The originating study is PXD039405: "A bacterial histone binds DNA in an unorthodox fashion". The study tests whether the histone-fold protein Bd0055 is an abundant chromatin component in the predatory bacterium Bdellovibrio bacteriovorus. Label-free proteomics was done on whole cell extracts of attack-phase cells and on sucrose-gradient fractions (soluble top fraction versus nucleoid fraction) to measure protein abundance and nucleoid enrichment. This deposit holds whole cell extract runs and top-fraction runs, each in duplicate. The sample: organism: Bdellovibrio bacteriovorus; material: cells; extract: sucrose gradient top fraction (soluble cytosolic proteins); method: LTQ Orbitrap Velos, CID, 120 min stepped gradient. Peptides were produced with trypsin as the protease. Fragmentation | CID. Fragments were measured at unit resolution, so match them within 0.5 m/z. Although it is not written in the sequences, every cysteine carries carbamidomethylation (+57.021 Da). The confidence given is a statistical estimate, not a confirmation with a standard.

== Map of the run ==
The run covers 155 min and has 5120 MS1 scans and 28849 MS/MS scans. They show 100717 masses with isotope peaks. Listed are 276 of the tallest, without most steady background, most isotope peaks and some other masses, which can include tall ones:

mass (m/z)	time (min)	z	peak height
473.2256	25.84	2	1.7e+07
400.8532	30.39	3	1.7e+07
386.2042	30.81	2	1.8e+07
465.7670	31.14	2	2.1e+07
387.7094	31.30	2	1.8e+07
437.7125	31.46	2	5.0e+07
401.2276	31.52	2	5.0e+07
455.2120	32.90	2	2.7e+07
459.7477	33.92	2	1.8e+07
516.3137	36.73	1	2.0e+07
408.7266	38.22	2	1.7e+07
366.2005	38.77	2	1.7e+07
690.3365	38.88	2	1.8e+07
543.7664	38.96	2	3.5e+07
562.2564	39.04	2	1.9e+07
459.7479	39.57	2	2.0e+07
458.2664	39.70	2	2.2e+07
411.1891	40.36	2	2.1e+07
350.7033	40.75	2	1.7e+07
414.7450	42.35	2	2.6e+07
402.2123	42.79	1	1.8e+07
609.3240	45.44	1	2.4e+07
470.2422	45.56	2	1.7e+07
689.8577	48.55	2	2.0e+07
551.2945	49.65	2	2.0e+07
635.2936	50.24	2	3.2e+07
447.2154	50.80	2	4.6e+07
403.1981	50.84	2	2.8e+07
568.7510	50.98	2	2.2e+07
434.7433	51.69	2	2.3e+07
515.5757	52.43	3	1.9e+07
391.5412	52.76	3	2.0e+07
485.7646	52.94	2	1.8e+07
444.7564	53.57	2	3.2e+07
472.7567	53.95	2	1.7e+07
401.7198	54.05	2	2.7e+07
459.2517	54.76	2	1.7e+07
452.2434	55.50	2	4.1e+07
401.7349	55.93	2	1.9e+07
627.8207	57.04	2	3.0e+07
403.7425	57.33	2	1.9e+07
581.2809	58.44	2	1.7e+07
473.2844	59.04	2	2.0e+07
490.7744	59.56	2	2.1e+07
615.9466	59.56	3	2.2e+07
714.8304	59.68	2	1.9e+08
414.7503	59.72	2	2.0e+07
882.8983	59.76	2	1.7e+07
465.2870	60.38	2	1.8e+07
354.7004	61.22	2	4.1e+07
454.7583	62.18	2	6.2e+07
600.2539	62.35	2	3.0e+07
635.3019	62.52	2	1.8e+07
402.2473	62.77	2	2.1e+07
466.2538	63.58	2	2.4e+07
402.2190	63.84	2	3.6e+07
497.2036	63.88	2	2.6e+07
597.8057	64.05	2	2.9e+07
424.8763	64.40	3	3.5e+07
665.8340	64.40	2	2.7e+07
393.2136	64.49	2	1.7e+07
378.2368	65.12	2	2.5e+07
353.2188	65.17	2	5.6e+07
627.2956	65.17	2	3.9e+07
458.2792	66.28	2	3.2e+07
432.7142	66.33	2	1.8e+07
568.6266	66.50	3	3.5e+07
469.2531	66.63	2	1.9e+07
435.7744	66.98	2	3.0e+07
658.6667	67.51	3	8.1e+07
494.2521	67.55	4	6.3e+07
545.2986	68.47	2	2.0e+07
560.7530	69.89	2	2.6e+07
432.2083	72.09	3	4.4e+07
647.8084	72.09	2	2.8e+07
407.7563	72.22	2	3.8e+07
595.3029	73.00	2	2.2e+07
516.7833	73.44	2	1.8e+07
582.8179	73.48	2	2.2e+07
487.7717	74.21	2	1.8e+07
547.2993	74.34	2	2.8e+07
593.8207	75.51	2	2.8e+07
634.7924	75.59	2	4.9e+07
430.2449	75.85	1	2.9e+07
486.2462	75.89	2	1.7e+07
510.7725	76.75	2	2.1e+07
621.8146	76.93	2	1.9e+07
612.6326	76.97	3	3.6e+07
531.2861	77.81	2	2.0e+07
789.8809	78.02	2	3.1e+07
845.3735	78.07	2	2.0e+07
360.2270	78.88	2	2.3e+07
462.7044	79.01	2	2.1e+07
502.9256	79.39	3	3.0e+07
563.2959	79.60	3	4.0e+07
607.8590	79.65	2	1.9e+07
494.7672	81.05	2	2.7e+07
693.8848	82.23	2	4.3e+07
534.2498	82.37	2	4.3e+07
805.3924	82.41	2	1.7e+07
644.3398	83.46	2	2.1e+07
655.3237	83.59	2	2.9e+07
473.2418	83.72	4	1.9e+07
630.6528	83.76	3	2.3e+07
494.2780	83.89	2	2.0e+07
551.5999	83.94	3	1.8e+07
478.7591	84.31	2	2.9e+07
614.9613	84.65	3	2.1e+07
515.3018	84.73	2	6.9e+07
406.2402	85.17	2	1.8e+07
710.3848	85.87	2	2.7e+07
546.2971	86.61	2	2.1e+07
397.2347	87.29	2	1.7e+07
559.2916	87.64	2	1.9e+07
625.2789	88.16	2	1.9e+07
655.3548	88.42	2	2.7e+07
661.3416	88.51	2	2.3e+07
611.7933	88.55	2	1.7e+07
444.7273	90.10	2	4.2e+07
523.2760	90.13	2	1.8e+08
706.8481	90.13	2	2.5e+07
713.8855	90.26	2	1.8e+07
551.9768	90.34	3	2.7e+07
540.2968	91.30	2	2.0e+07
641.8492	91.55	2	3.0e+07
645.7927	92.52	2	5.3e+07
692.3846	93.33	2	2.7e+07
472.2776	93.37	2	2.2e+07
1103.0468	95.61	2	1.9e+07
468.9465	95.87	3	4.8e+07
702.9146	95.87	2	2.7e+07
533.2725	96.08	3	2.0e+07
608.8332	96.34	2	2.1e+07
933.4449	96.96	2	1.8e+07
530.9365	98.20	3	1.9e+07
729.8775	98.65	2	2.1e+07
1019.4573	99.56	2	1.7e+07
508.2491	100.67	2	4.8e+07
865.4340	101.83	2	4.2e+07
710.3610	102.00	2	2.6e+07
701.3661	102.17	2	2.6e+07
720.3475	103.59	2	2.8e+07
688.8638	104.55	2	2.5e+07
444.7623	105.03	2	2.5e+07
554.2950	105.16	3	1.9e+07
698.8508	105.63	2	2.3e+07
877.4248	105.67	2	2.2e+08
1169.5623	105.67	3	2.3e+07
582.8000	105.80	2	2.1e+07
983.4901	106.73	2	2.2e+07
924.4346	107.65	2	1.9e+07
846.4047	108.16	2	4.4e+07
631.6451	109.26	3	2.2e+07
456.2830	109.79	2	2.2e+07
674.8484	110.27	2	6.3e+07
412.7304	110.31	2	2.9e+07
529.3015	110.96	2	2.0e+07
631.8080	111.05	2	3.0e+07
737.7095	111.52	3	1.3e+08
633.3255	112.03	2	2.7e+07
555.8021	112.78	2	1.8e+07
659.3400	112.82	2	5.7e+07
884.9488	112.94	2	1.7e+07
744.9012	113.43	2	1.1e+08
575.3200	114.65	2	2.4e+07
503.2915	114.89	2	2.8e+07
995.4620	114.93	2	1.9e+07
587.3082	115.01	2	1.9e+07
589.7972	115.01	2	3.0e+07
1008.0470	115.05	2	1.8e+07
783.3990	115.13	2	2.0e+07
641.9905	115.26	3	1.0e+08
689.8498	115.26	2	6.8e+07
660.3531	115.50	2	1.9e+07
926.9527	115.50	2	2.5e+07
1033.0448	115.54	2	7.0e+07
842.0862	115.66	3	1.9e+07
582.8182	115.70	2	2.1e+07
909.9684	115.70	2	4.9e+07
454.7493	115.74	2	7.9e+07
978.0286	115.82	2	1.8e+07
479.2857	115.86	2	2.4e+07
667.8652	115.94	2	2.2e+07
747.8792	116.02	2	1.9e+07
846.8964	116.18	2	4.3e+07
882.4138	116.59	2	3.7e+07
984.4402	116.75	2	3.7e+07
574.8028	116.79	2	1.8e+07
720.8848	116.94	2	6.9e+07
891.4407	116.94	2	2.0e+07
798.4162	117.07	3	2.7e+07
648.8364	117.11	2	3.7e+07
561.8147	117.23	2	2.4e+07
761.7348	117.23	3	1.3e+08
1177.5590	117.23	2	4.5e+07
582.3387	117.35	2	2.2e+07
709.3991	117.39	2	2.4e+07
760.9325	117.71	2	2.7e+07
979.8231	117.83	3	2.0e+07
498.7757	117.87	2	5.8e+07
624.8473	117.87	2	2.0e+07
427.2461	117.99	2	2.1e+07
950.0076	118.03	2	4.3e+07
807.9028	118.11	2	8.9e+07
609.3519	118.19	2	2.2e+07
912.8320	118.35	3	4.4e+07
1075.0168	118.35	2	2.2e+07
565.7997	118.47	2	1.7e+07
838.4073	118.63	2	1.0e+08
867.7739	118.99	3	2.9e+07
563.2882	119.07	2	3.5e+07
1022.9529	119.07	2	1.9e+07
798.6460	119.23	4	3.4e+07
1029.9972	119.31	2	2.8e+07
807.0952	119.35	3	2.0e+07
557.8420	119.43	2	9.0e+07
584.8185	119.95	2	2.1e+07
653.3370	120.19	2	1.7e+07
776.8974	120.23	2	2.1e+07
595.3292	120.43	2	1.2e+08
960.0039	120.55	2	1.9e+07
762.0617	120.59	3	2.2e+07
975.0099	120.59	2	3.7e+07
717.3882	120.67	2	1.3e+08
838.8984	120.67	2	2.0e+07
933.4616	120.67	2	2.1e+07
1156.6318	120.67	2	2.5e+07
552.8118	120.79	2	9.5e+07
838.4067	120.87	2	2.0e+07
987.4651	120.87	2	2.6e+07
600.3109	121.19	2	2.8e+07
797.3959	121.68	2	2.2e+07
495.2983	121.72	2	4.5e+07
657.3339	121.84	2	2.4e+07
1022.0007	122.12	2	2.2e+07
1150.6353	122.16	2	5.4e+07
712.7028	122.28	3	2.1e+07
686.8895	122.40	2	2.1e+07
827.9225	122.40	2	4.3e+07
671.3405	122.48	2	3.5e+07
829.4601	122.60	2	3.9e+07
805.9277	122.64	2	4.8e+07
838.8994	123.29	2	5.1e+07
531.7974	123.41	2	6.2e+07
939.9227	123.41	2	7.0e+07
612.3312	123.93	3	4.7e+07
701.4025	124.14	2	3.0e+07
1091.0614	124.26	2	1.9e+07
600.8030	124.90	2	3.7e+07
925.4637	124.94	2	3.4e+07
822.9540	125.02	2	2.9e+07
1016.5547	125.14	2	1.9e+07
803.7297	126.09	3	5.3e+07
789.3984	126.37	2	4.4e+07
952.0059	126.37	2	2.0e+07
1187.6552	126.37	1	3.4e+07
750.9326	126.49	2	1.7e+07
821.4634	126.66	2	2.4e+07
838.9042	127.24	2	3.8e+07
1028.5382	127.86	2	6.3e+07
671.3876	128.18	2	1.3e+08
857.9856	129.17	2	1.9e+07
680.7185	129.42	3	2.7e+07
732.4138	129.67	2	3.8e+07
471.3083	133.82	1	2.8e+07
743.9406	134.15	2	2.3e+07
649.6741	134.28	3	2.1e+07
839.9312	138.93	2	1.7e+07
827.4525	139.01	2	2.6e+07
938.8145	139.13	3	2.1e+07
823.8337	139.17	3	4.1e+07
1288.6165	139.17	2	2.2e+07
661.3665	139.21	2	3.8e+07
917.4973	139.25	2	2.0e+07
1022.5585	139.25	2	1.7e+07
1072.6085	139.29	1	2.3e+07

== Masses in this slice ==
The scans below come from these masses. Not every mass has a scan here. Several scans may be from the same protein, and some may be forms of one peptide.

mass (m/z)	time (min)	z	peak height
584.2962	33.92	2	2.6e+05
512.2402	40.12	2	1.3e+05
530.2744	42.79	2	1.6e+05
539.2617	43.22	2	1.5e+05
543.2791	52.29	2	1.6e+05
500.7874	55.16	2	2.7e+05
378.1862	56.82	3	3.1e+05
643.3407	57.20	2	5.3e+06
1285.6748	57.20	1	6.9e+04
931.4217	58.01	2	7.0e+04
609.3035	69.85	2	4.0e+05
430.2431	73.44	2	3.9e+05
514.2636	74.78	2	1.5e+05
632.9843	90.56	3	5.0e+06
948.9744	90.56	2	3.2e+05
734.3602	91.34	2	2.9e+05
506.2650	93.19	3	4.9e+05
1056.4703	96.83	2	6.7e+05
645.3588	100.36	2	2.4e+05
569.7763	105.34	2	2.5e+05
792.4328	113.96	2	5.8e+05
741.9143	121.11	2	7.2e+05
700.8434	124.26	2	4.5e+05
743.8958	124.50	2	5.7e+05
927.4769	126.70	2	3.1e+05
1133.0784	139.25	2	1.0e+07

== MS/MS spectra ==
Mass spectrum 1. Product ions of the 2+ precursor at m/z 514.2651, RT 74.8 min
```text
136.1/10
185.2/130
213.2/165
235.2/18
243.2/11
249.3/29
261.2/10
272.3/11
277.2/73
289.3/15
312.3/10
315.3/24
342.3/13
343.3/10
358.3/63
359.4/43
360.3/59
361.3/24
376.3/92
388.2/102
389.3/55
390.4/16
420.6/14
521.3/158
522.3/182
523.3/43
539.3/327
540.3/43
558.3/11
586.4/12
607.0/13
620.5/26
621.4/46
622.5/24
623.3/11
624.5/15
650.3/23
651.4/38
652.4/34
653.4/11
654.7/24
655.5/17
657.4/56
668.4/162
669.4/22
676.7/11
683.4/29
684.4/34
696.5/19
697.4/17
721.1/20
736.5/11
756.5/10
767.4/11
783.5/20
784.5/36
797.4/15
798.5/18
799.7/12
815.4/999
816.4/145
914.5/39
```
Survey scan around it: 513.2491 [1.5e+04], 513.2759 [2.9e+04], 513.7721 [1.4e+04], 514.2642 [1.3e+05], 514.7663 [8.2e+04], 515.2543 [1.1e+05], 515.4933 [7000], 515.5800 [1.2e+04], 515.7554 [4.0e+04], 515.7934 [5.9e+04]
Marked peaks:
y3: 376.3
y4: 539.3
y5: 668.4
y6: 815.4
y7: 914.5
b2: 213.2
b3: 360.3
b5: 652.4
y3-H2O: 358.3
y4-H2O: 521.3
y4-NH3: 522.3
y5-H2O: 650.3
y5-NH3: 651.4
a2: 185.2
y4-NH3 M+1: 523.3
y4 M+1: 540.3
b5 M+1: 653.4
y5 M+1: 669.4
y6 M+1: 816.4
ID: IVFEYSNR (0.99)
Source protein: phosphoribosylaminoimidazolesuccinocarboxamide synthase (Bd3007, Q6MIY7)

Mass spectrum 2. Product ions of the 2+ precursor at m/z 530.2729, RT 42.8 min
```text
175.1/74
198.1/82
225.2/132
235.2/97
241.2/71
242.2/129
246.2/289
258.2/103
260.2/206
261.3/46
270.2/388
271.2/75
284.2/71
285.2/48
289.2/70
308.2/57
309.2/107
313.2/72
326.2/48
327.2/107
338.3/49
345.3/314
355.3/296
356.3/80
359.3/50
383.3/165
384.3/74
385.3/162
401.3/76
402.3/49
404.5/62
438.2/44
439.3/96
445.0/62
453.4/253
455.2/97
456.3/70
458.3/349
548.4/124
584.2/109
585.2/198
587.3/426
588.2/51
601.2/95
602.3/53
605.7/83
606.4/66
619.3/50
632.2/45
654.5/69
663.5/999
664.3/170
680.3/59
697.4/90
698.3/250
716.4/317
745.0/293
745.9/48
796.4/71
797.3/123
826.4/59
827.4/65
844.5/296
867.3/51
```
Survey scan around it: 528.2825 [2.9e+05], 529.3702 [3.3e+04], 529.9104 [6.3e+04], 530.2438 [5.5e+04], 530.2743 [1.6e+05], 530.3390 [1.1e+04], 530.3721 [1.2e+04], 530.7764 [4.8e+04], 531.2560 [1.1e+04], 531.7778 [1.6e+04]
Marked peaks:
y1: 175.1
y2: 246.2
y3: 345.3
y4: 458.3
y5: 587.3
y6: 716.4
y7: 844.5
b5: 602.3
y7-H2O: 826.4
y7-NH3: 827.4
b2-H2O: 198.1
b3-H2O: 326.2
b4-H2O: 455.2
b5-H2O: 584.2
b5-NH3: 585.2
b6-H2O: 697.4
b6-NH3: 698.3
b7-H2O: 796.4
b7-NH3: 797.3
b3-NH3 or y3-H2O: 327.2
y5 M+1: 588.2
ID: QSQEELVAR (0.99)
Source protein: VWFA domain-containing protein (Bd3132, Q6MIM2)

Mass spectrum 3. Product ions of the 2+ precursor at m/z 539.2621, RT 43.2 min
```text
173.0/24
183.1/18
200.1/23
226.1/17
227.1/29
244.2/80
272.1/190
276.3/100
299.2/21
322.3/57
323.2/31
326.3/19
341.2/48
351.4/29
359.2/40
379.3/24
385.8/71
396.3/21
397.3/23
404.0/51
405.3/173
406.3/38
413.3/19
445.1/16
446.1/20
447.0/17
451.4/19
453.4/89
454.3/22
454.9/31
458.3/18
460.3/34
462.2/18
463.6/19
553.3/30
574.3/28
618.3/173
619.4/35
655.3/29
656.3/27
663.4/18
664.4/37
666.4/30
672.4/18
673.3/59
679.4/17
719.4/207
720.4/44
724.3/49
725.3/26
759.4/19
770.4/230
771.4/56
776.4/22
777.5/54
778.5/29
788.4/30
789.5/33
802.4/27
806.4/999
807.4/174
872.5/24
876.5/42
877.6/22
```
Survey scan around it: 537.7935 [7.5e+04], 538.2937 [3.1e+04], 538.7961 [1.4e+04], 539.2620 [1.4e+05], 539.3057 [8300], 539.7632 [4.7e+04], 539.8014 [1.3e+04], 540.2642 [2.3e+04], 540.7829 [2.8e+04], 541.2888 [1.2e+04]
Marked peaks:
y2: 276.3
y3: 405.3
y5: 618.3
y6: 719.4
y7: 806.4
y8(2+): 453.4
b2: 173.0
b3: 272.1
b4: 359.2
b5: 460.3
b6: 574.3
b7: 673.3
b8: 802.4
y7-H2O: 788.4
y7-NH3: 789.5
b4-H2O: 341.2
b7-H2O: 655.3
a3: 244.2
y3 M+1: 406.3
y5 M+1: 619.4
y6 M+1: 720.4
y7 M+1: 807.4
ID: DGVSTNVETR (0.99)
Source protein: VWFA domain-containing protein (Bd3132, Q6MIM2)

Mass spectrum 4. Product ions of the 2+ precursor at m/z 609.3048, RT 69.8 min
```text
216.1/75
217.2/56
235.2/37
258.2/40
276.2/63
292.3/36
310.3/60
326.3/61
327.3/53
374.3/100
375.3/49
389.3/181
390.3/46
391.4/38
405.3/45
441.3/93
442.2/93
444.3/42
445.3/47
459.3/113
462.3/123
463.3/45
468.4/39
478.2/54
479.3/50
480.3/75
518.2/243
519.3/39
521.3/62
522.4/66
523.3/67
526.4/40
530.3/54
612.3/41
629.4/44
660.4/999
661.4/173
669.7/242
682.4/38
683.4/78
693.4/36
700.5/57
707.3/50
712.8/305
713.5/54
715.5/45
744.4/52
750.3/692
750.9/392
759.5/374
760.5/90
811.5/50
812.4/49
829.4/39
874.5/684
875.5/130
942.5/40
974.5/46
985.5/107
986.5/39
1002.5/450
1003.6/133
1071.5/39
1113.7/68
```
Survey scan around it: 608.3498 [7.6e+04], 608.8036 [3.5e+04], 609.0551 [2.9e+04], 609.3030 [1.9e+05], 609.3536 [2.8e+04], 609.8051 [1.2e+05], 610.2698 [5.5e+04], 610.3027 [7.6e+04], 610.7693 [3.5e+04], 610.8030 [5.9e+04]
Marked peaks:
y2: 276.2
y3: 389.3
y4: 518.2
y6: 660.4
y7: 759.5
y8: 874.5
y9: 1002.5
b2: 216.1
b4: 459.3
b6: 629.4
b8: 829.4
b9: 942.5
b10: 1071.5
y2-H2O: 258.2
y9-NH3: 985.5
b3-H2O: 326.3
b4-H2O: 441.3
b6-NH3: 612.3
b7-H2O: 682.4
b7-NH3: 683.4
b8-H2O: 811.5
a5: 530.3
y3 M+1: 390.3
y4 M+1: 519.3
y6 M+1: 661.4
y7 M+1: 760.5
y8 M+1: 875.5
y9-NH3 M+1: 986.5
y9 M+1: 1003.6
ID: NTQDVAAELEK (0.99)
Source protein: phosphoribosylaminoimidazolesuccinocarboxamide synthase (Bd3007, Q6MIY7)

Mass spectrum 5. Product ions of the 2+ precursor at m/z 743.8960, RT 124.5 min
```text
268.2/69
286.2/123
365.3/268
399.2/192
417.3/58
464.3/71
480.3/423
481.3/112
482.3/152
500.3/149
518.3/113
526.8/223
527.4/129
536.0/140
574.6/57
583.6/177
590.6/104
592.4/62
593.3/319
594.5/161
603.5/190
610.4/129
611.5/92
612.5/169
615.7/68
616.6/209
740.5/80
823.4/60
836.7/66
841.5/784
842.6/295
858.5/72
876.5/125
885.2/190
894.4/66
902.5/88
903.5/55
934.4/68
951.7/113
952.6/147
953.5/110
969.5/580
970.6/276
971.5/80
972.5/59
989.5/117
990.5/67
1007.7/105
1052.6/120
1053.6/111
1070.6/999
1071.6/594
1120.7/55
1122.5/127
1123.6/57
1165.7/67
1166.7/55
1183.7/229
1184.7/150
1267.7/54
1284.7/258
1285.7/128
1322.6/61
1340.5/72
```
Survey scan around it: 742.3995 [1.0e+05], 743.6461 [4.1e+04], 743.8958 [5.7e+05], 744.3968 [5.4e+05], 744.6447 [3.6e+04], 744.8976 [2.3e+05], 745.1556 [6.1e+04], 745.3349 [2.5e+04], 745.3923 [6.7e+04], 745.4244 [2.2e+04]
Marked peaks:
y3: 365.3
y4: 480.3
y5: 593.3
y6: 740.5
y7: 841.5
y8: 969.5
y9: 1070.6
y9(2+): 536.0
y10: 1183.7
y10(2+): 592.4
y11: 1284.7
b4: 417.3
b5: 518.3
b8: 894.4
b9: 1007.7
b10: 1122.5
y7-H2O: 823.4
y8-NH3: 952.6
y9-H2O: 1052.6
y10-H2O: 1165.7
y11-NH3: 1267.7
b3-H2O: 286.2
b4-H2O: 399.2
b5-H2O: 500.3
b8-H2O: 876.5
b9-H2O: 989.5
b12-H2O: 1322.6
y4 M+1: 481.3
y5 M+1: 594.5
y7 M+1: 842.6
y8-NH3 M+1: 953.5
y8 M+1: 970.6
y9 M+1: 1071.6
b10 M+1: 1123.6
y10 M+1: 1184.7
y11 M+1: 1285.7
ID: TTTLTQTFLDFAK (0.99)
Source protein: DNA 3'-5' helicase (B9G79_03685, A0A1Z3N5H0)

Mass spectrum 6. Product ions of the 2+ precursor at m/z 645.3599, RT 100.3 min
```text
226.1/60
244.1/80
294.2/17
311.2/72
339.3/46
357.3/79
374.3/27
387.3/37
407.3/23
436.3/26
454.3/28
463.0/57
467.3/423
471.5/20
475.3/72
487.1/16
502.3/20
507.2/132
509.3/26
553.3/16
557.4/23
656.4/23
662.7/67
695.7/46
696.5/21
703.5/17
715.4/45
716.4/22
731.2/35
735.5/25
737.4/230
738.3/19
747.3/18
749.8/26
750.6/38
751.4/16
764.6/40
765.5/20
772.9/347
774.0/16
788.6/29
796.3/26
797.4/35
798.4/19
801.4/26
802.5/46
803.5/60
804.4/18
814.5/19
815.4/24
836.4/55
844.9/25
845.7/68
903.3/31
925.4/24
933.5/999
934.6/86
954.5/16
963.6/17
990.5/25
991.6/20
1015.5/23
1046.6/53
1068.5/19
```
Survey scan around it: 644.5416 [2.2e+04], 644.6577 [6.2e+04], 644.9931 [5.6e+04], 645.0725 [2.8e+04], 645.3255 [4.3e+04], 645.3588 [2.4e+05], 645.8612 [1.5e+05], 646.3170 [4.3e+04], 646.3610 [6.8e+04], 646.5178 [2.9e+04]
Marked peaks:
y4: 374.3
y5: 475.3
y7: 737.4
y8: 836.4
y9: 933.5
y9(2+): 467.3
y10: 1046.6
b2: 244.1
b4: 454.3
b5: 553.3
b7: 815.4
b2-H2O: 226.1
b3-H2O: 339.3
b4-H2O: 436.3
b7-H2O: 797.4
y7 M+1: 738.3
y9 M+1: 934.6
ID: ENIPVVYTGIGK (0.98)
Source protein: Putative MTA/SAH nucleosidase (Bd0846, Q6MPK6)

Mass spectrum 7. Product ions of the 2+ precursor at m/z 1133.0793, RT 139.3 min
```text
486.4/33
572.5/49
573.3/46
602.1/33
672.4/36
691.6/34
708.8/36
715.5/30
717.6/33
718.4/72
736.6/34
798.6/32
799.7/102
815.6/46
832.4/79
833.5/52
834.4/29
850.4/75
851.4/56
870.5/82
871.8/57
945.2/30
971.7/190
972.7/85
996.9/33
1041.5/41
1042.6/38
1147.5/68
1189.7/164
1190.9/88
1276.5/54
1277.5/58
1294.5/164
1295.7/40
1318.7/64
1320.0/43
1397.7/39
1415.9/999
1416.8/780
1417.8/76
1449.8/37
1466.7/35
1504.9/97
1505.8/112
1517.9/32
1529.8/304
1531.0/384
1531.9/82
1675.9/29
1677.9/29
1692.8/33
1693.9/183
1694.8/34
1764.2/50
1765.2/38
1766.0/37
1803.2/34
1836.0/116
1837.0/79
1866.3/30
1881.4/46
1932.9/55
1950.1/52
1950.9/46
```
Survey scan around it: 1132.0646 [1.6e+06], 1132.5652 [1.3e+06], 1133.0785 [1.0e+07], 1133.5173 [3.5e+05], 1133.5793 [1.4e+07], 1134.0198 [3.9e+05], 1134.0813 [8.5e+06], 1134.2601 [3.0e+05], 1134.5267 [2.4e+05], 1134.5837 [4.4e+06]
Marked peaks:
y6: 572.5
y8: 799.7
y9: 870.5
y10: 971.7
y12: 1189.7
y13: 1318.7
y14: 1415.9
y15: 1529.8
y16: 1692.8
b8: 850.4
b11: 1147.5
b12: 1294.5
b14: 1466.7
b16: 1693.9
b18: 1836.0
y14-H2O: 1397.7
b7-H2O: 718.4
b8-H2O: 832.4
b12-H2O: 1276.5
b12-NH3: 1277.5
y10 M+1: 972.7
y12 M+1: 1190.9
b12 M+1: 1295.7
y14 M+1: 1416.8
b16 M+1: 1694.8
b18 M+1: 1837.0
ID: DASLDAYNPEAFTANIAAIIGK (0.99)
Source protein: Electron transfer flavoprotein subunit alpha (etfA, Q6MRQ3)

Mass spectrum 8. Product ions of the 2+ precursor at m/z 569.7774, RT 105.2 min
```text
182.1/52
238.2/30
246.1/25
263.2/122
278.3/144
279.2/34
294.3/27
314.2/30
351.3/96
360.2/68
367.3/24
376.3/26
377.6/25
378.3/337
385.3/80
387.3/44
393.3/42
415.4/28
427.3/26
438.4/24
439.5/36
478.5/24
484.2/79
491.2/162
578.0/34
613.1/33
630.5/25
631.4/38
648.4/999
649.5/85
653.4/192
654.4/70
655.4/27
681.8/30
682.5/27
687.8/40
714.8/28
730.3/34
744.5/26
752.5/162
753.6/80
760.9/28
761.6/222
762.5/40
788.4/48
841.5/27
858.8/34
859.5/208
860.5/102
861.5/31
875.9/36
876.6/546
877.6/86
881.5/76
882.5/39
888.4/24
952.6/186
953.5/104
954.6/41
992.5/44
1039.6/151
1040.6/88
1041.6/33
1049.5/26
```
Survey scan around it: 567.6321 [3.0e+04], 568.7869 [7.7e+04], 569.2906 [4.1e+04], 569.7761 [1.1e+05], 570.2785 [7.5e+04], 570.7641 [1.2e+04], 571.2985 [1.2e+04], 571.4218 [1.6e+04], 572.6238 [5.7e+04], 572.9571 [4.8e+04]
Marked peaks:
y2: 294.3
y3: 351.3
y6: 648.4
y7: 761.6
y8: 876.6
b2: 263.2
b3: 378.3
b4: 491.2
b7: 788.4
b9: 992.5
y6-H2O: 630.5
y7-NH3: 744.5
y8-NH3: 859.5
b3-H2O: 360.2
y6 M+1: 649.5
y7 M+1: 762.5
y8-NH3 M+1: 860.5
y8 M+1: 877.6
ID: DM(ox)DISPLGFK (0.99)
Source protein: Putative MTA/SAH nucleosidase (Bd0846, Q6MPK6)

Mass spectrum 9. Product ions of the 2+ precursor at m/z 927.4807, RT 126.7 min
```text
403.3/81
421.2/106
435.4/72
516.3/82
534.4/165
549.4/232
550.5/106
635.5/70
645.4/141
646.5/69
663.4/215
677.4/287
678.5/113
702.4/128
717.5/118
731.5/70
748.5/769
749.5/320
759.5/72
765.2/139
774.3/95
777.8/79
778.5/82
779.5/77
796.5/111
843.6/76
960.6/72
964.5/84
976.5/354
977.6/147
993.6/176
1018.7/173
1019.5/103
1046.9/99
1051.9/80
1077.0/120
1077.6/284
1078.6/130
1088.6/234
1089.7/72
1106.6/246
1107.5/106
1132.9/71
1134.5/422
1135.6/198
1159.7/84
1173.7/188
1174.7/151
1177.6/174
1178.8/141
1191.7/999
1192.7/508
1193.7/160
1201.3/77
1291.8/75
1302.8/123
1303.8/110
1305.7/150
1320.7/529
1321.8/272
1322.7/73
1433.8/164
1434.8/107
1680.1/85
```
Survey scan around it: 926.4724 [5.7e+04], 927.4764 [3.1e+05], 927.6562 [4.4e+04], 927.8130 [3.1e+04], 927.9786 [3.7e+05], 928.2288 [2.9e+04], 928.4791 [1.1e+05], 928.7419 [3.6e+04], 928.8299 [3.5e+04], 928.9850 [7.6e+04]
Marked peaks:
y3: 435.4
y4: 549.4
y5: 677.4
y6: 748.5
y8: 976.5
y9: 1077.6
y10: 1134.5
y11: 1191.7
y12: 1320.7
y13: 1433.8
y13(2+): 717.5
b4: 421.2
b5: 534.4
b6: 663.4
b10: 993.6
b11: 1106.6
b12: 1177.6
b13: 1305.7
y6-NH3: 731.5
y7-H2O: 843.6
y11-H2O: 1173.7
y12-H2O: 1302.8
b4-H2O: 403.3
b5-H2O: 516.3
b6-H2O: 645.4
b7-H2O: 702.4
b8-H2O: 759.5
b11-H2O: 1088.6
b12-H2O: 1159.7
a6: 635.5
y4 M+1: 550.5
b6-H2O M+1: 646.5
y5 M+1: 678.5
y6 M+1: 749.5
y8 M+1: 977.6
y9 M+1: 1078.6
b11-H2O M+1: 1089.7
b11 M+1: 1107.5
y10 M+1: 1135.6
y11-H2O M+1: 1174.7
y11 M+1: 1192.7
y12-H2O M+1: 1303.8
y12 M+1: 1321.8
y13 M+1: 1434.8
ID: SGYLLEGGTDIAQNFLR (0.99)
Source protein: VWFA domain-containing protein (Bd3132, Q6MIM2)

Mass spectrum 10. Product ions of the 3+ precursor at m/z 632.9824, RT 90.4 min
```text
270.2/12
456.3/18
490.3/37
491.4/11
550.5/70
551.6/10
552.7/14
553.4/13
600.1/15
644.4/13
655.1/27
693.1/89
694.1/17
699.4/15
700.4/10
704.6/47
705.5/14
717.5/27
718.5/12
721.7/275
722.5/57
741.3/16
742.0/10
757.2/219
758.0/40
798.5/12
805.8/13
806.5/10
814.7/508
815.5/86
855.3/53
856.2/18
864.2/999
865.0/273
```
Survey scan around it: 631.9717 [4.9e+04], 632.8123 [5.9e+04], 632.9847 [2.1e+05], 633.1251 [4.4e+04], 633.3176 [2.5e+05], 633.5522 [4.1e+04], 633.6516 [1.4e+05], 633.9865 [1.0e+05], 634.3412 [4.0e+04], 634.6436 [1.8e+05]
Marked peaks:
y5: 490.3
y7: 717.5
y11(2+): 550.5
y13(2+): 693.1
y14(2+): 721.7
y15(2+): 757.2
y16(2+): 814.7
y17(2+): 864.2
b13(2+): 655.1
b14(2+): 704.6
y5 M+1: 491.4
y7 M+1: 718.5
ID: AVVDAGWVGHGMQVGQTGK (0.99)
Source protein: Electron transfer flavoprotein subunit alpha (etfA, Q6MRQ3)

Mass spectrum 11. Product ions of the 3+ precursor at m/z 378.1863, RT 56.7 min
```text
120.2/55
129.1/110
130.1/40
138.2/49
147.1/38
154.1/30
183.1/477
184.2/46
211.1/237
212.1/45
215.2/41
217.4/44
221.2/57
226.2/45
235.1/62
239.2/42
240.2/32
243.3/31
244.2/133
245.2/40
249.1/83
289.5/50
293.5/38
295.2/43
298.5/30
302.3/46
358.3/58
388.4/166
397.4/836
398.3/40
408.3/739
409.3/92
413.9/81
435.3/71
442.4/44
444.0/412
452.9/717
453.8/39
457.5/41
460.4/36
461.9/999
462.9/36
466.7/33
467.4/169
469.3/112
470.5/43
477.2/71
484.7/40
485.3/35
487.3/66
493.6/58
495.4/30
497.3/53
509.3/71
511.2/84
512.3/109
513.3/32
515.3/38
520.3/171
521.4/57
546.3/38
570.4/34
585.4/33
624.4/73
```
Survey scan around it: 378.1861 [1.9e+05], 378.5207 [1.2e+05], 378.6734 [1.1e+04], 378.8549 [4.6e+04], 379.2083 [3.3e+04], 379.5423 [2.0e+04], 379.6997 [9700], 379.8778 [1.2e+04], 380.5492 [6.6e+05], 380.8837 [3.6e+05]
Marked peaks: none
ID: unassigned

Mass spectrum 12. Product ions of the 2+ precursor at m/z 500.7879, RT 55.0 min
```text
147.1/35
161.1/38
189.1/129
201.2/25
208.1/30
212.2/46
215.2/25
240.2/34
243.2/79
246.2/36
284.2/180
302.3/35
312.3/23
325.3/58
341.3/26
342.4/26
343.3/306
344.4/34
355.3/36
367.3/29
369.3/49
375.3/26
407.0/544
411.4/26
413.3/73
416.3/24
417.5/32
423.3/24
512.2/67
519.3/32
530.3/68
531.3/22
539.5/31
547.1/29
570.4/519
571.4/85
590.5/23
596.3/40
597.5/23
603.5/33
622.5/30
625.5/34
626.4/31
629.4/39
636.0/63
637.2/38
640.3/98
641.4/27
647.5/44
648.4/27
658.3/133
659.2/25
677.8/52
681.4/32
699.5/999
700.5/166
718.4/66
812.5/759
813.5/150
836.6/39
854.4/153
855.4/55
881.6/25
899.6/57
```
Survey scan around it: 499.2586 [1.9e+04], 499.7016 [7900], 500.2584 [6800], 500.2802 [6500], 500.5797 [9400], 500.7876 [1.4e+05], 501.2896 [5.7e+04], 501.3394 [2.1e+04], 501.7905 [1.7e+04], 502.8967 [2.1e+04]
Marked peaks:
y1: 147.1
y2: 246.2
y3: 343.3
y5: 570.4
y6: 699.5
y7: 812.5
y7(2+): 407.0
y8: 899.6
b2: 189.1
b3: 302.3
b5: 530.3
b6: 658.3
b8: 854.4
y3-H2O: 325.3
y6-H2O: 681.4
y8-H2O: 881.6
b3-H2O: 284.2
b4-H2O: 413.3
b5-H2O: 512.2
b6-H2O: 640.3
a2: 161.1
b5 M+1: 531.3
y5 M+1: 571.4
b6 M+1: 659.2
y6 M+1: 700.5
y7 M+1: 813.5
b8 M+1: 855.4
ID: TSIEVQPVK (0.99)
Source protein: phosphoribosylaminoimidazolesuccinocarboxamide synthase (Bd3007, Q6MIY7)

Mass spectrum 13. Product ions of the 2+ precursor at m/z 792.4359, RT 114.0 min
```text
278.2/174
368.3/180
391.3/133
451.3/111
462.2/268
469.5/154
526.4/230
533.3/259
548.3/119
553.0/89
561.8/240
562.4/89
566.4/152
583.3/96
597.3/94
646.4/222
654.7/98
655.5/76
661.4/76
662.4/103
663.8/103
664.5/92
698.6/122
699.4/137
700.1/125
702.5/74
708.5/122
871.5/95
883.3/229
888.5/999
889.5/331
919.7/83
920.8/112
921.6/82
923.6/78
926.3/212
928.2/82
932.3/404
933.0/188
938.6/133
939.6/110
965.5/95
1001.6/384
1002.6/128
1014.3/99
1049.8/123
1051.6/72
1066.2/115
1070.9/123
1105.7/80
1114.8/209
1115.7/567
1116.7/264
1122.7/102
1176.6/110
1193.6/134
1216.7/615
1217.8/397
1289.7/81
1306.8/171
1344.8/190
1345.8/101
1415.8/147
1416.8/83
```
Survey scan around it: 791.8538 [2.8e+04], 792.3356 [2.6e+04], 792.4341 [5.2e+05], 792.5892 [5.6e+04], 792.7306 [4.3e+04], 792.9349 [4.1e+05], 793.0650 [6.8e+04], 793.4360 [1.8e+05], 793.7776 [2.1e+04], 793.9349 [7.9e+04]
Marked peaks:
y2: 278.2
y3: 391.3
y4: 462.2
y5: 533.3
y6: 646.4
y8: 888.5
y9: 1001.6
y10: 1115.7
y11: 1216.7
y12: 1344.8
y13: 1415.8
y13(2+): 708.5
b4: 368.3
b6: 583.3
b9: 938.6
b10: 1051.6
b11: 1122.7
b12: 1193.6
b13: 1306.8
y8-NH3: 871.5
b5-H2O: 451.3
b6-NH3: 566.4
b11-NH3: 1105.7
b12-NH3: 1176.6
b13-NH3: 1289.7
y8 M+1: 889.5
y9 M+1: 1002.6
y10 M+1: 1116.7
y11 M+1: 1217.8
y12 M+1: 1345.8
y13 M+1: 1416.8
ID: PAAQTNINQLAAIMK (0.99)
Source protein: Putative outer membrane protein (yiaD, Q6MJK7)

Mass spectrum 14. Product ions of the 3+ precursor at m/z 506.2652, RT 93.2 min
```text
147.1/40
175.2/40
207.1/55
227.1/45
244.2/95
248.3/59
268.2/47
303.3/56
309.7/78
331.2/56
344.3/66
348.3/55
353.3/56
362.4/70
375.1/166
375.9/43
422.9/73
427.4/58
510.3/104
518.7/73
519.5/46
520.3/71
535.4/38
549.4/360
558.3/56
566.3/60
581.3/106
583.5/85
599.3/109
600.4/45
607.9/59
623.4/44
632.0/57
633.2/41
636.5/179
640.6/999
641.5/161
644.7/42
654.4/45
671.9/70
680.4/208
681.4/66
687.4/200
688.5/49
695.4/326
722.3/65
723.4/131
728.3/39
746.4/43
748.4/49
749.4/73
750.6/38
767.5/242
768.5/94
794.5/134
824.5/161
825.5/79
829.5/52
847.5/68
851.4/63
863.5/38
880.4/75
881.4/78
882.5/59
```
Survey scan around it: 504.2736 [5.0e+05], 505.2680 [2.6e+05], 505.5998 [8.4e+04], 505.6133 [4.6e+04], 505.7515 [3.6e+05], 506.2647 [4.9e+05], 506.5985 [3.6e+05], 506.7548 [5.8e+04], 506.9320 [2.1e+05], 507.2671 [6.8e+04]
Marked peaks:
y1: 175.2
y2: 303.3
y4: 549.4
y5: 636.5
y6: 723.4
y6(2+): 362.4
b5: 566.3
b6: 695.4
b6(2+): 348.3
b7: 794.5
b8: 881.4
b10(2+): 558.3
b11(2+): 607.9
b12(2+): 671.9
b8-H2O: 863.5
ID: THDLVEVSSFVQR (0.99)
Source protein: Putative MTA/SAH nucleosidase (Bd0846, Q6MPK6)

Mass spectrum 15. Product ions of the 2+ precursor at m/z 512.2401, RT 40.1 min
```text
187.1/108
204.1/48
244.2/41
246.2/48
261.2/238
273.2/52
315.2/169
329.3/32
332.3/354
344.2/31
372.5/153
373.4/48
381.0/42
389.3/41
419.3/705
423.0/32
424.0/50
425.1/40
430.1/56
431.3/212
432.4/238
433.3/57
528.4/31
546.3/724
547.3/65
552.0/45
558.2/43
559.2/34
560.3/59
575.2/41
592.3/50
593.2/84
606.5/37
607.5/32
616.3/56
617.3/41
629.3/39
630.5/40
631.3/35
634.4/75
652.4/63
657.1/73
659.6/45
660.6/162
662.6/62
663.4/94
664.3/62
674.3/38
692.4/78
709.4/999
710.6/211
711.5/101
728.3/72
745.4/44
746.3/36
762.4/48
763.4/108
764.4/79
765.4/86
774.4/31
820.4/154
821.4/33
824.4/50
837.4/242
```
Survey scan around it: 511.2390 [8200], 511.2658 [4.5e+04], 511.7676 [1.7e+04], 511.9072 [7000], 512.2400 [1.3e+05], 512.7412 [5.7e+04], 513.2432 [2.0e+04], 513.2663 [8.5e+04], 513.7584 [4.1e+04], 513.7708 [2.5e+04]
Marked peaks:
y2: 204.1
y3: 261.2
y4: 332.3
y5: 431.3
y6: 546.3
y7: 709.4
y8: 837.4
y8(2+): 419.3
b2: 187.1
b5: 593.2
b7: 763.4
b8: 820.4
y3-NH3: 244.2
y6-H2O: 528.4
b5-H2O: 575.2
b6-H2O: 674.3
b7-H2O: 745.4
b3 or y4-NH3: 315.2
y6 M+1: 547.3
y7 M+1: 710.6
b8 M+1: 821.4
ID: ADQYDVAGGK (0.99)
Source protein: VWFA domain-containing protein (Bd3132, Q6MIM2)

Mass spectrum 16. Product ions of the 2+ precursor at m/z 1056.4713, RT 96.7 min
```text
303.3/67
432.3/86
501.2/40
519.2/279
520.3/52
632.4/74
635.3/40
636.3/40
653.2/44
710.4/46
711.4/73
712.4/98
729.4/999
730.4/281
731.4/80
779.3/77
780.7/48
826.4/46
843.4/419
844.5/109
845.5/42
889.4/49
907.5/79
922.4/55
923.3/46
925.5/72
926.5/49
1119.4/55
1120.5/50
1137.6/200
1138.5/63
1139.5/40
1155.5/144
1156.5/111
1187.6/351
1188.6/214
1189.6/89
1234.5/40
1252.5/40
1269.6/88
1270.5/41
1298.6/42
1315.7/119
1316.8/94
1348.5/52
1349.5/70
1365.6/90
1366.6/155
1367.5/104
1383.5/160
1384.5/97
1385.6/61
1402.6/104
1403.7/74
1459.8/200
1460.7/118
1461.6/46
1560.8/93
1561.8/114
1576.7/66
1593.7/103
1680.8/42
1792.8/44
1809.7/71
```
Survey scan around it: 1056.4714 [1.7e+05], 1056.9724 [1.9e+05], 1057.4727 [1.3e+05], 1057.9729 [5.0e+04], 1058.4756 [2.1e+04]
Marked peaks:
y2: 303.3
y3: 432.3
y4: 519.2
y5: 632.4
y6: 729.4
y7: 843.4
y10: 1187.6
y11: 1315.7
y12: 1402.6
y13: 1459.8
y14: 1560.8
b6: 653.2
b7: 710.4
b9: 925.5
b11: 1155.5
b12: 1269.6
b13: 1383.5
b15: 1593.7
b16: 1680.8
b17: 1809.7
y4-H2O: 501.2
y6-H2O: 711.4
y6-NH3: 712.4
y7-NH3: 826.4
y11-NH3: 1298.6
b6-H2O: 635.3
b8-H2O: 779.3
b9-H2O: 907.5
b11-H2O: 1137.6
b12-NH3: 1252.5
b13-H2O: 1365.6
b13-NH3: 1366.6
b15-NH3: 1576.7
b17-NH3: 1792.8
y4 M+1: 520.3
y7 M+1: 844.5
b9 M+1: 926.5
b11 M+1: 1156.5
y10 M+1: 1188.6
b12 M+1: 1270.5
y11 M+1: 1316.8
b13-NH3 M+1: 1367.5
b13 M+1: 1384.5
y12 M+1: 1403.7
y13 M+1: 1460.7
ID: GYTDDTGSQMVNNPLSEQR (0.99)
Source protein: Putative outer membrane protein (yiaD, Q6MJK7)

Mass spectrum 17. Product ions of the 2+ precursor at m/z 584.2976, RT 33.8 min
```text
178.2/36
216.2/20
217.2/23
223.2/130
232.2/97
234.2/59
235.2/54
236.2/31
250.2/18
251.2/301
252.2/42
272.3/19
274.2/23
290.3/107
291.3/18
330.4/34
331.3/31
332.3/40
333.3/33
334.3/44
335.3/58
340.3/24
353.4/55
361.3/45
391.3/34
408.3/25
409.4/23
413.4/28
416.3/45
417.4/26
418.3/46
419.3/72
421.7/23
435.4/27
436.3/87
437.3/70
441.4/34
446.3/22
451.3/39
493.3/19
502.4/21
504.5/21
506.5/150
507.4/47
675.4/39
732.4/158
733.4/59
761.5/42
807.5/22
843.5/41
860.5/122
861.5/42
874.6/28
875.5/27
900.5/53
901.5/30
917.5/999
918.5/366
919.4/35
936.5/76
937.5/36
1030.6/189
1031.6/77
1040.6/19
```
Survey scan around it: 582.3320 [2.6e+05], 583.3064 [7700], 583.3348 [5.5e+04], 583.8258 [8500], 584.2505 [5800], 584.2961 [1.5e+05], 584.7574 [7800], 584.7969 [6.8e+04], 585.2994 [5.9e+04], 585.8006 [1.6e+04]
Marked peaks:
y2: 232.2
y3: 361.3
y6: 675.4
y7: 732.4
y8: 860.5
y9: 917.5
y10: 1030.6
b2: 251.2
b4: 436.3
b5: 493.3
b8: 807.5
b9: 936.5
y8-NH3: 843.5
y9-NH3: 900.5
b3-H2O: 290.3
b4-H2O: 418.3
b4-NH3: 419.3
a2: 223.2
a4: 408.3
y7 M+1: 733.4
y8 M+1: 861.5
y9-NH3 M+1: 901.5
y9 M+1: 918.5
b9 M+1: 937.5
y10 M+1: 1031.6
ID: HLGQGNSLEGR (0.99)
Source protein: phosphoribosylaminoimidazolesuccinocarboxamide synthase (Bd3007, Q6MIY7)

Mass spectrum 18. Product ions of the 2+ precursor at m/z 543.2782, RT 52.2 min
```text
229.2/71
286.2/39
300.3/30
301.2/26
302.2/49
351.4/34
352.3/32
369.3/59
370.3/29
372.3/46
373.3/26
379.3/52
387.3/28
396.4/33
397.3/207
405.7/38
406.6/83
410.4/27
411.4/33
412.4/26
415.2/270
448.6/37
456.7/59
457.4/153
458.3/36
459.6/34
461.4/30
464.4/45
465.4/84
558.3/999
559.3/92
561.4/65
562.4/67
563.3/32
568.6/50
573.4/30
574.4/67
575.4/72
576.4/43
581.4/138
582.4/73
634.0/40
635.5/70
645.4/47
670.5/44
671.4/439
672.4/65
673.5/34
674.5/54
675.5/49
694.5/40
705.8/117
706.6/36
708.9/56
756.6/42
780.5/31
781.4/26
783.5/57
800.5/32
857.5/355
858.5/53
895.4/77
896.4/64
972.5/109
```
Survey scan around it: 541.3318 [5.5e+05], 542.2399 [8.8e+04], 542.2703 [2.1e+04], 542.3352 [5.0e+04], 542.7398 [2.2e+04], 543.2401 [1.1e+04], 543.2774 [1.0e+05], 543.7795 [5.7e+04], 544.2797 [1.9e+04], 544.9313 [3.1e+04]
Marked peaks:
y4: 461.4
y5: 558.3
y6: 671.4
y7: 800.5
y8: 857.5
y9: 972.5
b2: 229.2
b3: 286.2
b4: 415.2
b4-H2O: 397.3
a4: 387.3
y5 M+1: 559.3
y6 M+1: 672.4
y8 M+1: 858.5
ID: IDGELPENAK (0.99)
Source protein: VWFA domain-containing protein (Bd3132, Q6MIM2)

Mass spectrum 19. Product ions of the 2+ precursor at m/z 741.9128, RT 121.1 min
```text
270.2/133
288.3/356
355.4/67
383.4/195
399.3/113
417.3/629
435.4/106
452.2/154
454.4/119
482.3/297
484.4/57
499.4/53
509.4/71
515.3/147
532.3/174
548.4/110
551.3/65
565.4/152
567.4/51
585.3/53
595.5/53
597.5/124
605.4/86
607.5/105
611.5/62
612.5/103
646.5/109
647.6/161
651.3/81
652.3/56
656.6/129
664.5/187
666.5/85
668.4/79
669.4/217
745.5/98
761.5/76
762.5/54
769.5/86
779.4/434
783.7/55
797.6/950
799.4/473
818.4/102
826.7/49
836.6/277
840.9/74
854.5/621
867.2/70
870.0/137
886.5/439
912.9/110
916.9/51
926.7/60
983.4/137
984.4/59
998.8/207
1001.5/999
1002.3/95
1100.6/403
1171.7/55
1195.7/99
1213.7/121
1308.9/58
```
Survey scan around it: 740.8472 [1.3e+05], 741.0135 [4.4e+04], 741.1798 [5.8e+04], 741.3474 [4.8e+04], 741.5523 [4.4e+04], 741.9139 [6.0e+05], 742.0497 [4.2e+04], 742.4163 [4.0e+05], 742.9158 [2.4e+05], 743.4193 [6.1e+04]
Marked peaks:
y2: 288.3
y3: 417.3
y4: 532.3
y7: 799.4
y8: 886.5
y9: 1001.5
y10: 1100.6
y11: 1213.7
y11(2+): 607.5
b3: 270.2
b4: 383.4
b5: 482.3
b6: 597.5
b8: 797.6
b9: 854.5
b12: 1195.7
b13: 1308.9
y3-H2O: 399.3
y4-NH3: 515.3
y5-H2O: 611.5
y6-H2O: 668.4
y6-NH3: 669.4
b7-H2O: 666.5
b8-H2O: 779.4
b9-H2O: 836.6
a4: 355.4
a5: 454.4
a8: 769.5
y9 M+1: 1002.3
ID: GLVLVDSIGPDELR (0.99)
Source protein: phosphoribosylaminoimidazolesuccinocarboxamide synthase (Bd3007, Q6MIY7)

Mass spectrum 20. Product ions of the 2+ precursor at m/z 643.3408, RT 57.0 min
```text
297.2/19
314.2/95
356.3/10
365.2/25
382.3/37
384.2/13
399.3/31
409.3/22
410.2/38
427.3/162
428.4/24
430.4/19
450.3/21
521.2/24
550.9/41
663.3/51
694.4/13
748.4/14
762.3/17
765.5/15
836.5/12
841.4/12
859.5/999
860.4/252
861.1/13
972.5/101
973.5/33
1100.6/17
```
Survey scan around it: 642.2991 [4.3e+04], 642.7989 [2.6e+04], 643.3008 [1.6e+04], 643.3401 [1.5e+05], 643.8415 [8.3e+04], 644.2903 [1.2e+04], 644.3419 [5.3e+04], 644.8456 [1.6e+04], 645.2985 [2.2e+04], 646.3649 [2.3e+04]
Marked peaks:
y4: 450.3
y5: 521.2
y7: 663.3
y9: 859.5
y10: 972.5
y11(2+): 550.9
b3: 314.2
b4: 427.3
b7: 694.4
b8: 765.5
b9: 836.5
y9-H2O: 841.4
b4-H2O: 409.3
b4-NH3: 410.2
b8-NH3: 748.4
a4: 399.3
b4 M+1: 428.4
y9 M+1: 860.4
y10 M+1: 973.5
ID: ANQLPVAAADTSK (0.99)
Source protein: Electron transfer flavoprotein subunit alpha (etfA, Q6MRQ3)

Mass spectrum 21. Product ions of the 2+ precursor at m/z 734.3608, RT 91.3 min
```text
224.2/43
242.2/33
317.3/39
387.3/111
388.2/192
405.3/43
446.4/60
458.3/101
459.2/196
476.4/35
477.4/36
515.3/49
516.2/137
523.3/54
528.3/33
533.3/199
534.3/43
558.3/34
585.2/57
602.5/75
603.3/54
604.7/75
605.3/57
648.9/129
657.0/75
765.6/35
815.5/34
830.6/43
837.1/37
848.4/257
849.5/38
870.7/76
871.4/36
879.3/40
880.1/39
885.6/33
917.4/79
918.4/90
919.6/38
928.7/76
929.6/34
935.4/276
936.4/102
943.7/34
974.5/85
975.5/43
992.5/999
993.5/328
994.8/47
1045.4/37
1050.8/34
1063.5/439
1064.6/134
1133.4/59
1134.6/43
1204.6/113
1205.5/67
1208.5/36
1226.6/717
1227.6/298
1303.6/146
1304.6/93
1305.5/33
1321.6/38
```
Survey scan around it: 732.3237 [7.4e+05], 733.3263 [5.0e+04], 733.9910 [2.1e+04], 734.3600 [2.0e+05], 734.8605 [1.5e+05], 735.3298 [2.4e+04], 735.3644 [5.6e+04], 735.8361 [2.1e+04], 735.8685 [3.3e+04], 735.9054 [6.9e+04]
Marked peaks:
y3: 317.3
y4: 446.4
y7: 848.4
y9: 992.5
y10: 1063.5
y11: 1226.6
b2: 242.2
b3: 405.3
b4: 476.4
y9-H2O: 974.5
y10-H2O: 1045.4
y11-H2O: 1208.5
b2-H2O: 224.2
b3-H2O: 387.3
b3-NH3: 388.2
b4-H2O: 458.3
b4-NH3: 459.2
b5-NH3: 516.2
b10-H2O: 1133.4
b11-H2O: 1204.6
b12-H2O: 1303.6
y5 or b5: 533.3
b8-NH3 or y8-NH3: 918.4
y8 or b8: 935.4
y7 M+1: 849.5
y9 M+1: 993.5
y10 M+1: 1064.6
y11 M+1: 1227.6
ID: QIYAGSEWSEAVK (0.99)
Source protein: phosphoribosylaminoimidazolesuccinocarboxamide synthase (Bd3007, Q6MIY7)

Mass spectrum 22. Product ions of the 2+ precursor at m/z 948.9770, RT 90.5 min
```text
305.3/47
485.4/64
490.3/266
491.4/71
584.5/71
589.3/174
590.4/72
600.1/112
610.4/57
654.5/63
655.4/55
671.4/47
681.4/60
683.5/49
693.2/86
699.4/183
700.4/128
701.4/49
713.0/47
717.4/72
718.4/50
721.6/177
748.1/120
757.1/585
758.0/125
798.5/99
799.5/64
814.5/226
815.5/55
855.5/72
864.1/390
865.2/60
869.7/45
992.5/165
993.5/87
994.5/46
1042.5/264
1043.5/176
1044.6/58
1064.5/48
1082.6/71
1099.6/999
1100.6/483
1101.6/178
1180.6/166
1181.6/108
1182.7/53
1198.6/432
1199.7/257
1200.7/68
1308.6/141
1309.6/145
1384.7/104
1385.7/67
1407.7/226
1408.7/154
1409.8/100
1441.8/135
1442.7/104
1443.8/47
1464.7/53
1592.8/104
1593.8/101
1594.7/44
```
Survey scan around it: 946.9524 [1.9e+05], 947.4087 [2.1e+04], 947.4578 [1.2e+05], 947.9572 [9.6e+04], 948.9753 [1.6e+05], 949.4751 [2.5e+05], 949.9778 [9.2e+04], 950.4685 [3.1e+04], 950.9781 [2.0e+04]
The same neutral mass as scan 10, in a different charge state and at about the same time. Shared peaks include scan 10's y5, y7, y13(2+), y14(2+), y15(2+), y16(2+) and y17(2+).
Marked peaks:
y3: 305.3
y5: 490.3
y6: 589.3
y7: 717.4
y10: 1042.5
y11: 1099.6
y12: 1198.6
y12(2+): 600.1
y13: 1384.7
y13(2+): 693.2
y14: 1441.8
y14(2+): 721.6
y15(2+): 757.1
y16(2+): 814.5
y17(2+): 864.1
b7: 699.4
b8: 798.5
b9: 855.5
b10: 992.5
b12: 1180.6
b13: 1308.6
b14: 1407.7
b15: 1464.7
b16: 1592.8
y11-NH3: 1082.6
y15-H2O(2+): 748.1
b7-H2O: 681.4
a6: 485.4
a7: 671.4
y5 M+1: 491.4
y6 M+1: 590.4
b8 M+1: 799.5
b10 M+1: 993.5
y10 M+1: 1043.5
y11 M+1: 1100.6
y12 M+1: 1199.7
b13 M+1: 1309.6
y13 M+1: 1385.7
b14 M+1: 1408.7
y14 M+1: 1442.7
b16 M+1: 1593.8
ID: AVVDAGWVGHGMQVGQTGK (0.99)
Source protein: Electron transfer flavoprotein subunit alpha (etfA, Q6MRQ3)

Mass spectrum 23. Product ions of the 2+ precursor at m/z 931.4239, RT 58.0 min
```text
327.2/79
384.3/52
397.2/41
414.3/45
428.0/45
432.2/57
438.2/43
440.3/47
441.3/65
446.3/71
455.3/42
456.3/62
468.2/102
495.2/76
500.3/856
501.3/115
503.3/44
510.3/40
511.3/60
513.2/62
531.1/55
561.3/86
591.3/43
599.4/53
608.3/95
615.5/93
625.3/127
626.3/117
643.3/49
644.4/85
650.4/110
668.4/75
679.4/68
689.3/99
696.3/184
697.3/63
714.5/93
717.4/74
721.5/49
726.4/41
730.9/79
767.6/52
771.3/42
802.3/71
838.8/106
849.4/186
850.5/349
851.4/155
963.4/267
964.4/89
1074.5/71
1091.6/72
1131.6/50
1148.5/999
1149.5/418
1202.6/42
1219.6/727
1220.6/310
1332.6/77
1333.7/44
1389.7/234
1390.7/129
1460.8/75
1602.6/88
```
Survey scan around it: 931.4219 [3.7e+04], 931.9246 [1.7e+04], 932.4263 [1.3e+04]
Marked peaks:
y5: 561.3
y6: 689.3
y7: 849.4
y8: 963.4
y9: 1091.6
y10: 1148.5
y11: 1219.6
y12: 1332.6
y13: 1389.7
y14: 1460.8
y14(2+): 730.9
y16(2+): 838.8
b7: 643.3
b8: 714.5
b9: 771.3
b16: 1602.6
y9-NH3: 1074.5
y11-NH3: 1202.6
b4-H2O: 384.3
b5-H2O: 455.3
b5-NH3: 456.3
b6-NH3: 513.2
b7-H2O: 625.3
b8-H2O: 696.3
y8 M+1: 964.4
y10 M+1: 1149.5
y11 M+1: 1220.6
y12 M+1: 1333.7
y13 M+1: 1390.7
ID: GQSEAGLAGQNCQGEDLK (0.99)
Source protein: VWFA domain-containing protein (Bd3132, Q6MIM2)

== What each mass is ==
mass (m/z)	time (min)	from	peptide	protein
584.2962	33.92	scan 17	HLGQGNSLEGR	phosphoribosylaminoimidazolesuccinocarboxamide synthase (Q6MIY7)
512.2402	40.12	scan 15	ADQYDVAGGK	VWFA domain-containing protein (Q6MIM2)
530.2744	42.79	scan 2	QSQEELVAR	VWFA domain-containing protein (Q6MIM2)
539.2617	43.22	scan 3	DGVSTNVETR	VWFA domain-containing protein (Q6MIM2)
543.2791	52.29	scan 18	IDGELPENAK	VWFA domain-containing protein (Q6MIM2)
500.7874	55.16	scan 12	TSIEVQPVK	phosphoribosylaminoimidazolesuccinocarboxamide synthase (Q6MIY7)
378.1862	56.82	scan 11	unlabelled	-
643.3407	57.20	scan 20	ANQLPVAAADTSK	etfA
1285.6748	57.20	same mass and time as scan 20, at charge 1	ANQLPVAAADTSK	etfA
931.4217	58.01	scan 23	GQSEAGLAGQNCQGEDLK	VWFA domain-containing protein (Q6MIM2)
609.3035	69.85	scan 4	NTQDVAAELEK	phosphoribosylaminoimidazolesuccinocarboxamide synthase (Q6MIY7)
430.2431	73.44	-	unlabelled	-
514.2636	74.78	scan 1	IVFEYSNR	phosphoribosylaminoimidazolesuccinocarboxamide synthase (Q6MIY7)
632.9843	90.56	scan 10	AVVDAGWVGHGMQVGQTGK	etfA
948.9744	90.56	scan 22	AVVDAGWVGHGMQVGQTGK	etfA
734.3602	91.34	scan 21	QIYAGSEWSEAVK	phosphoribosylaminoimidazolesuccinocarboxamide synthase (Q6MIY7)
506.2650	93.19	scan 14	THDLVEVSSFVQR	Putative MTA/SAH nucleosidase (Q6MPK6)
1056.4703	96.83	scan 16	GYTDDTGSQMVNNPLSEQR	yiaD
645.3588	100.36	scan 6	ENIPVVYTGIGK	Putative MTA/SAH nucleosidase (Q6MPK6)
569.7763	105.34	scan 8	DM(ox)DISPLGFK	Putative MTA/SAH nucleosidase (Q6MPK6)
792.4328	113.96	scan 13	PAAQTNINQLAAIMK	yiaD
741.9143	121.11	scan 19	GLVLVDSIGPDELR	phosphoribosylaminoimidazolesuccinocarboxamide synthase (Q6MIY7)
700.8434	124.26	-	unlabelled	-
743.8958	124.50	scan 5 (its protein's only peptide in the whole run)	TTTLTQTFLDFAK	DNA 3'-5' helicase (A0A1Z3N5H0) (rests on one peptide)
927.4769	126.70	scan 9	SGYLLEGGTDIAQNFLR	VWFA domain-containing protein (Q6MIM2)
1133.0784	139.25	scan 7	DASLDAYNPEAFTANIAAIIGK	etfA

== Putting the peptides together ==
- Scans 1, 4, 12, 17, 19 and 21: 6 peptides of phosphoribosylaminoimidazolesuccinocarboxamide synthase (Bd3007, Q6MIY7). These scans cover residues 19-26, 73-81, 115-125, 188-198, 225-238 and 253-265 of its 344 residues.
- Scans 2, 3, 9, 15, 18 and 23: 6 peptides of VWFA domain-containing protein (Bd3132, Q6MIM2). These scans cover residues 51-60, 89-97, 270-279, 290-307, 401-417 and 522-531 of its 549 residues.
- Scans 6, 8 and 14: 3 peptides of Putative MTA/SAH nucleosidase (Bd0846, Q6MPK6). These scans cover residues 18-29 and 61-83 of its 187 residues.
- Scans 7, 10, 20 and 22: 3 peptides of Electron transfer flavoprotein subunit alpha (etfA, Q6MRQ3). These scans cover residues 62-83, 155-167 and 236-254 of its 322 residues.
- Scans 13 and 16: 2 peptides of Putative outer membrane protein (yiaD, Q6MJK7). These scans cover residues 113-127 and 138-156 of its 214 residues.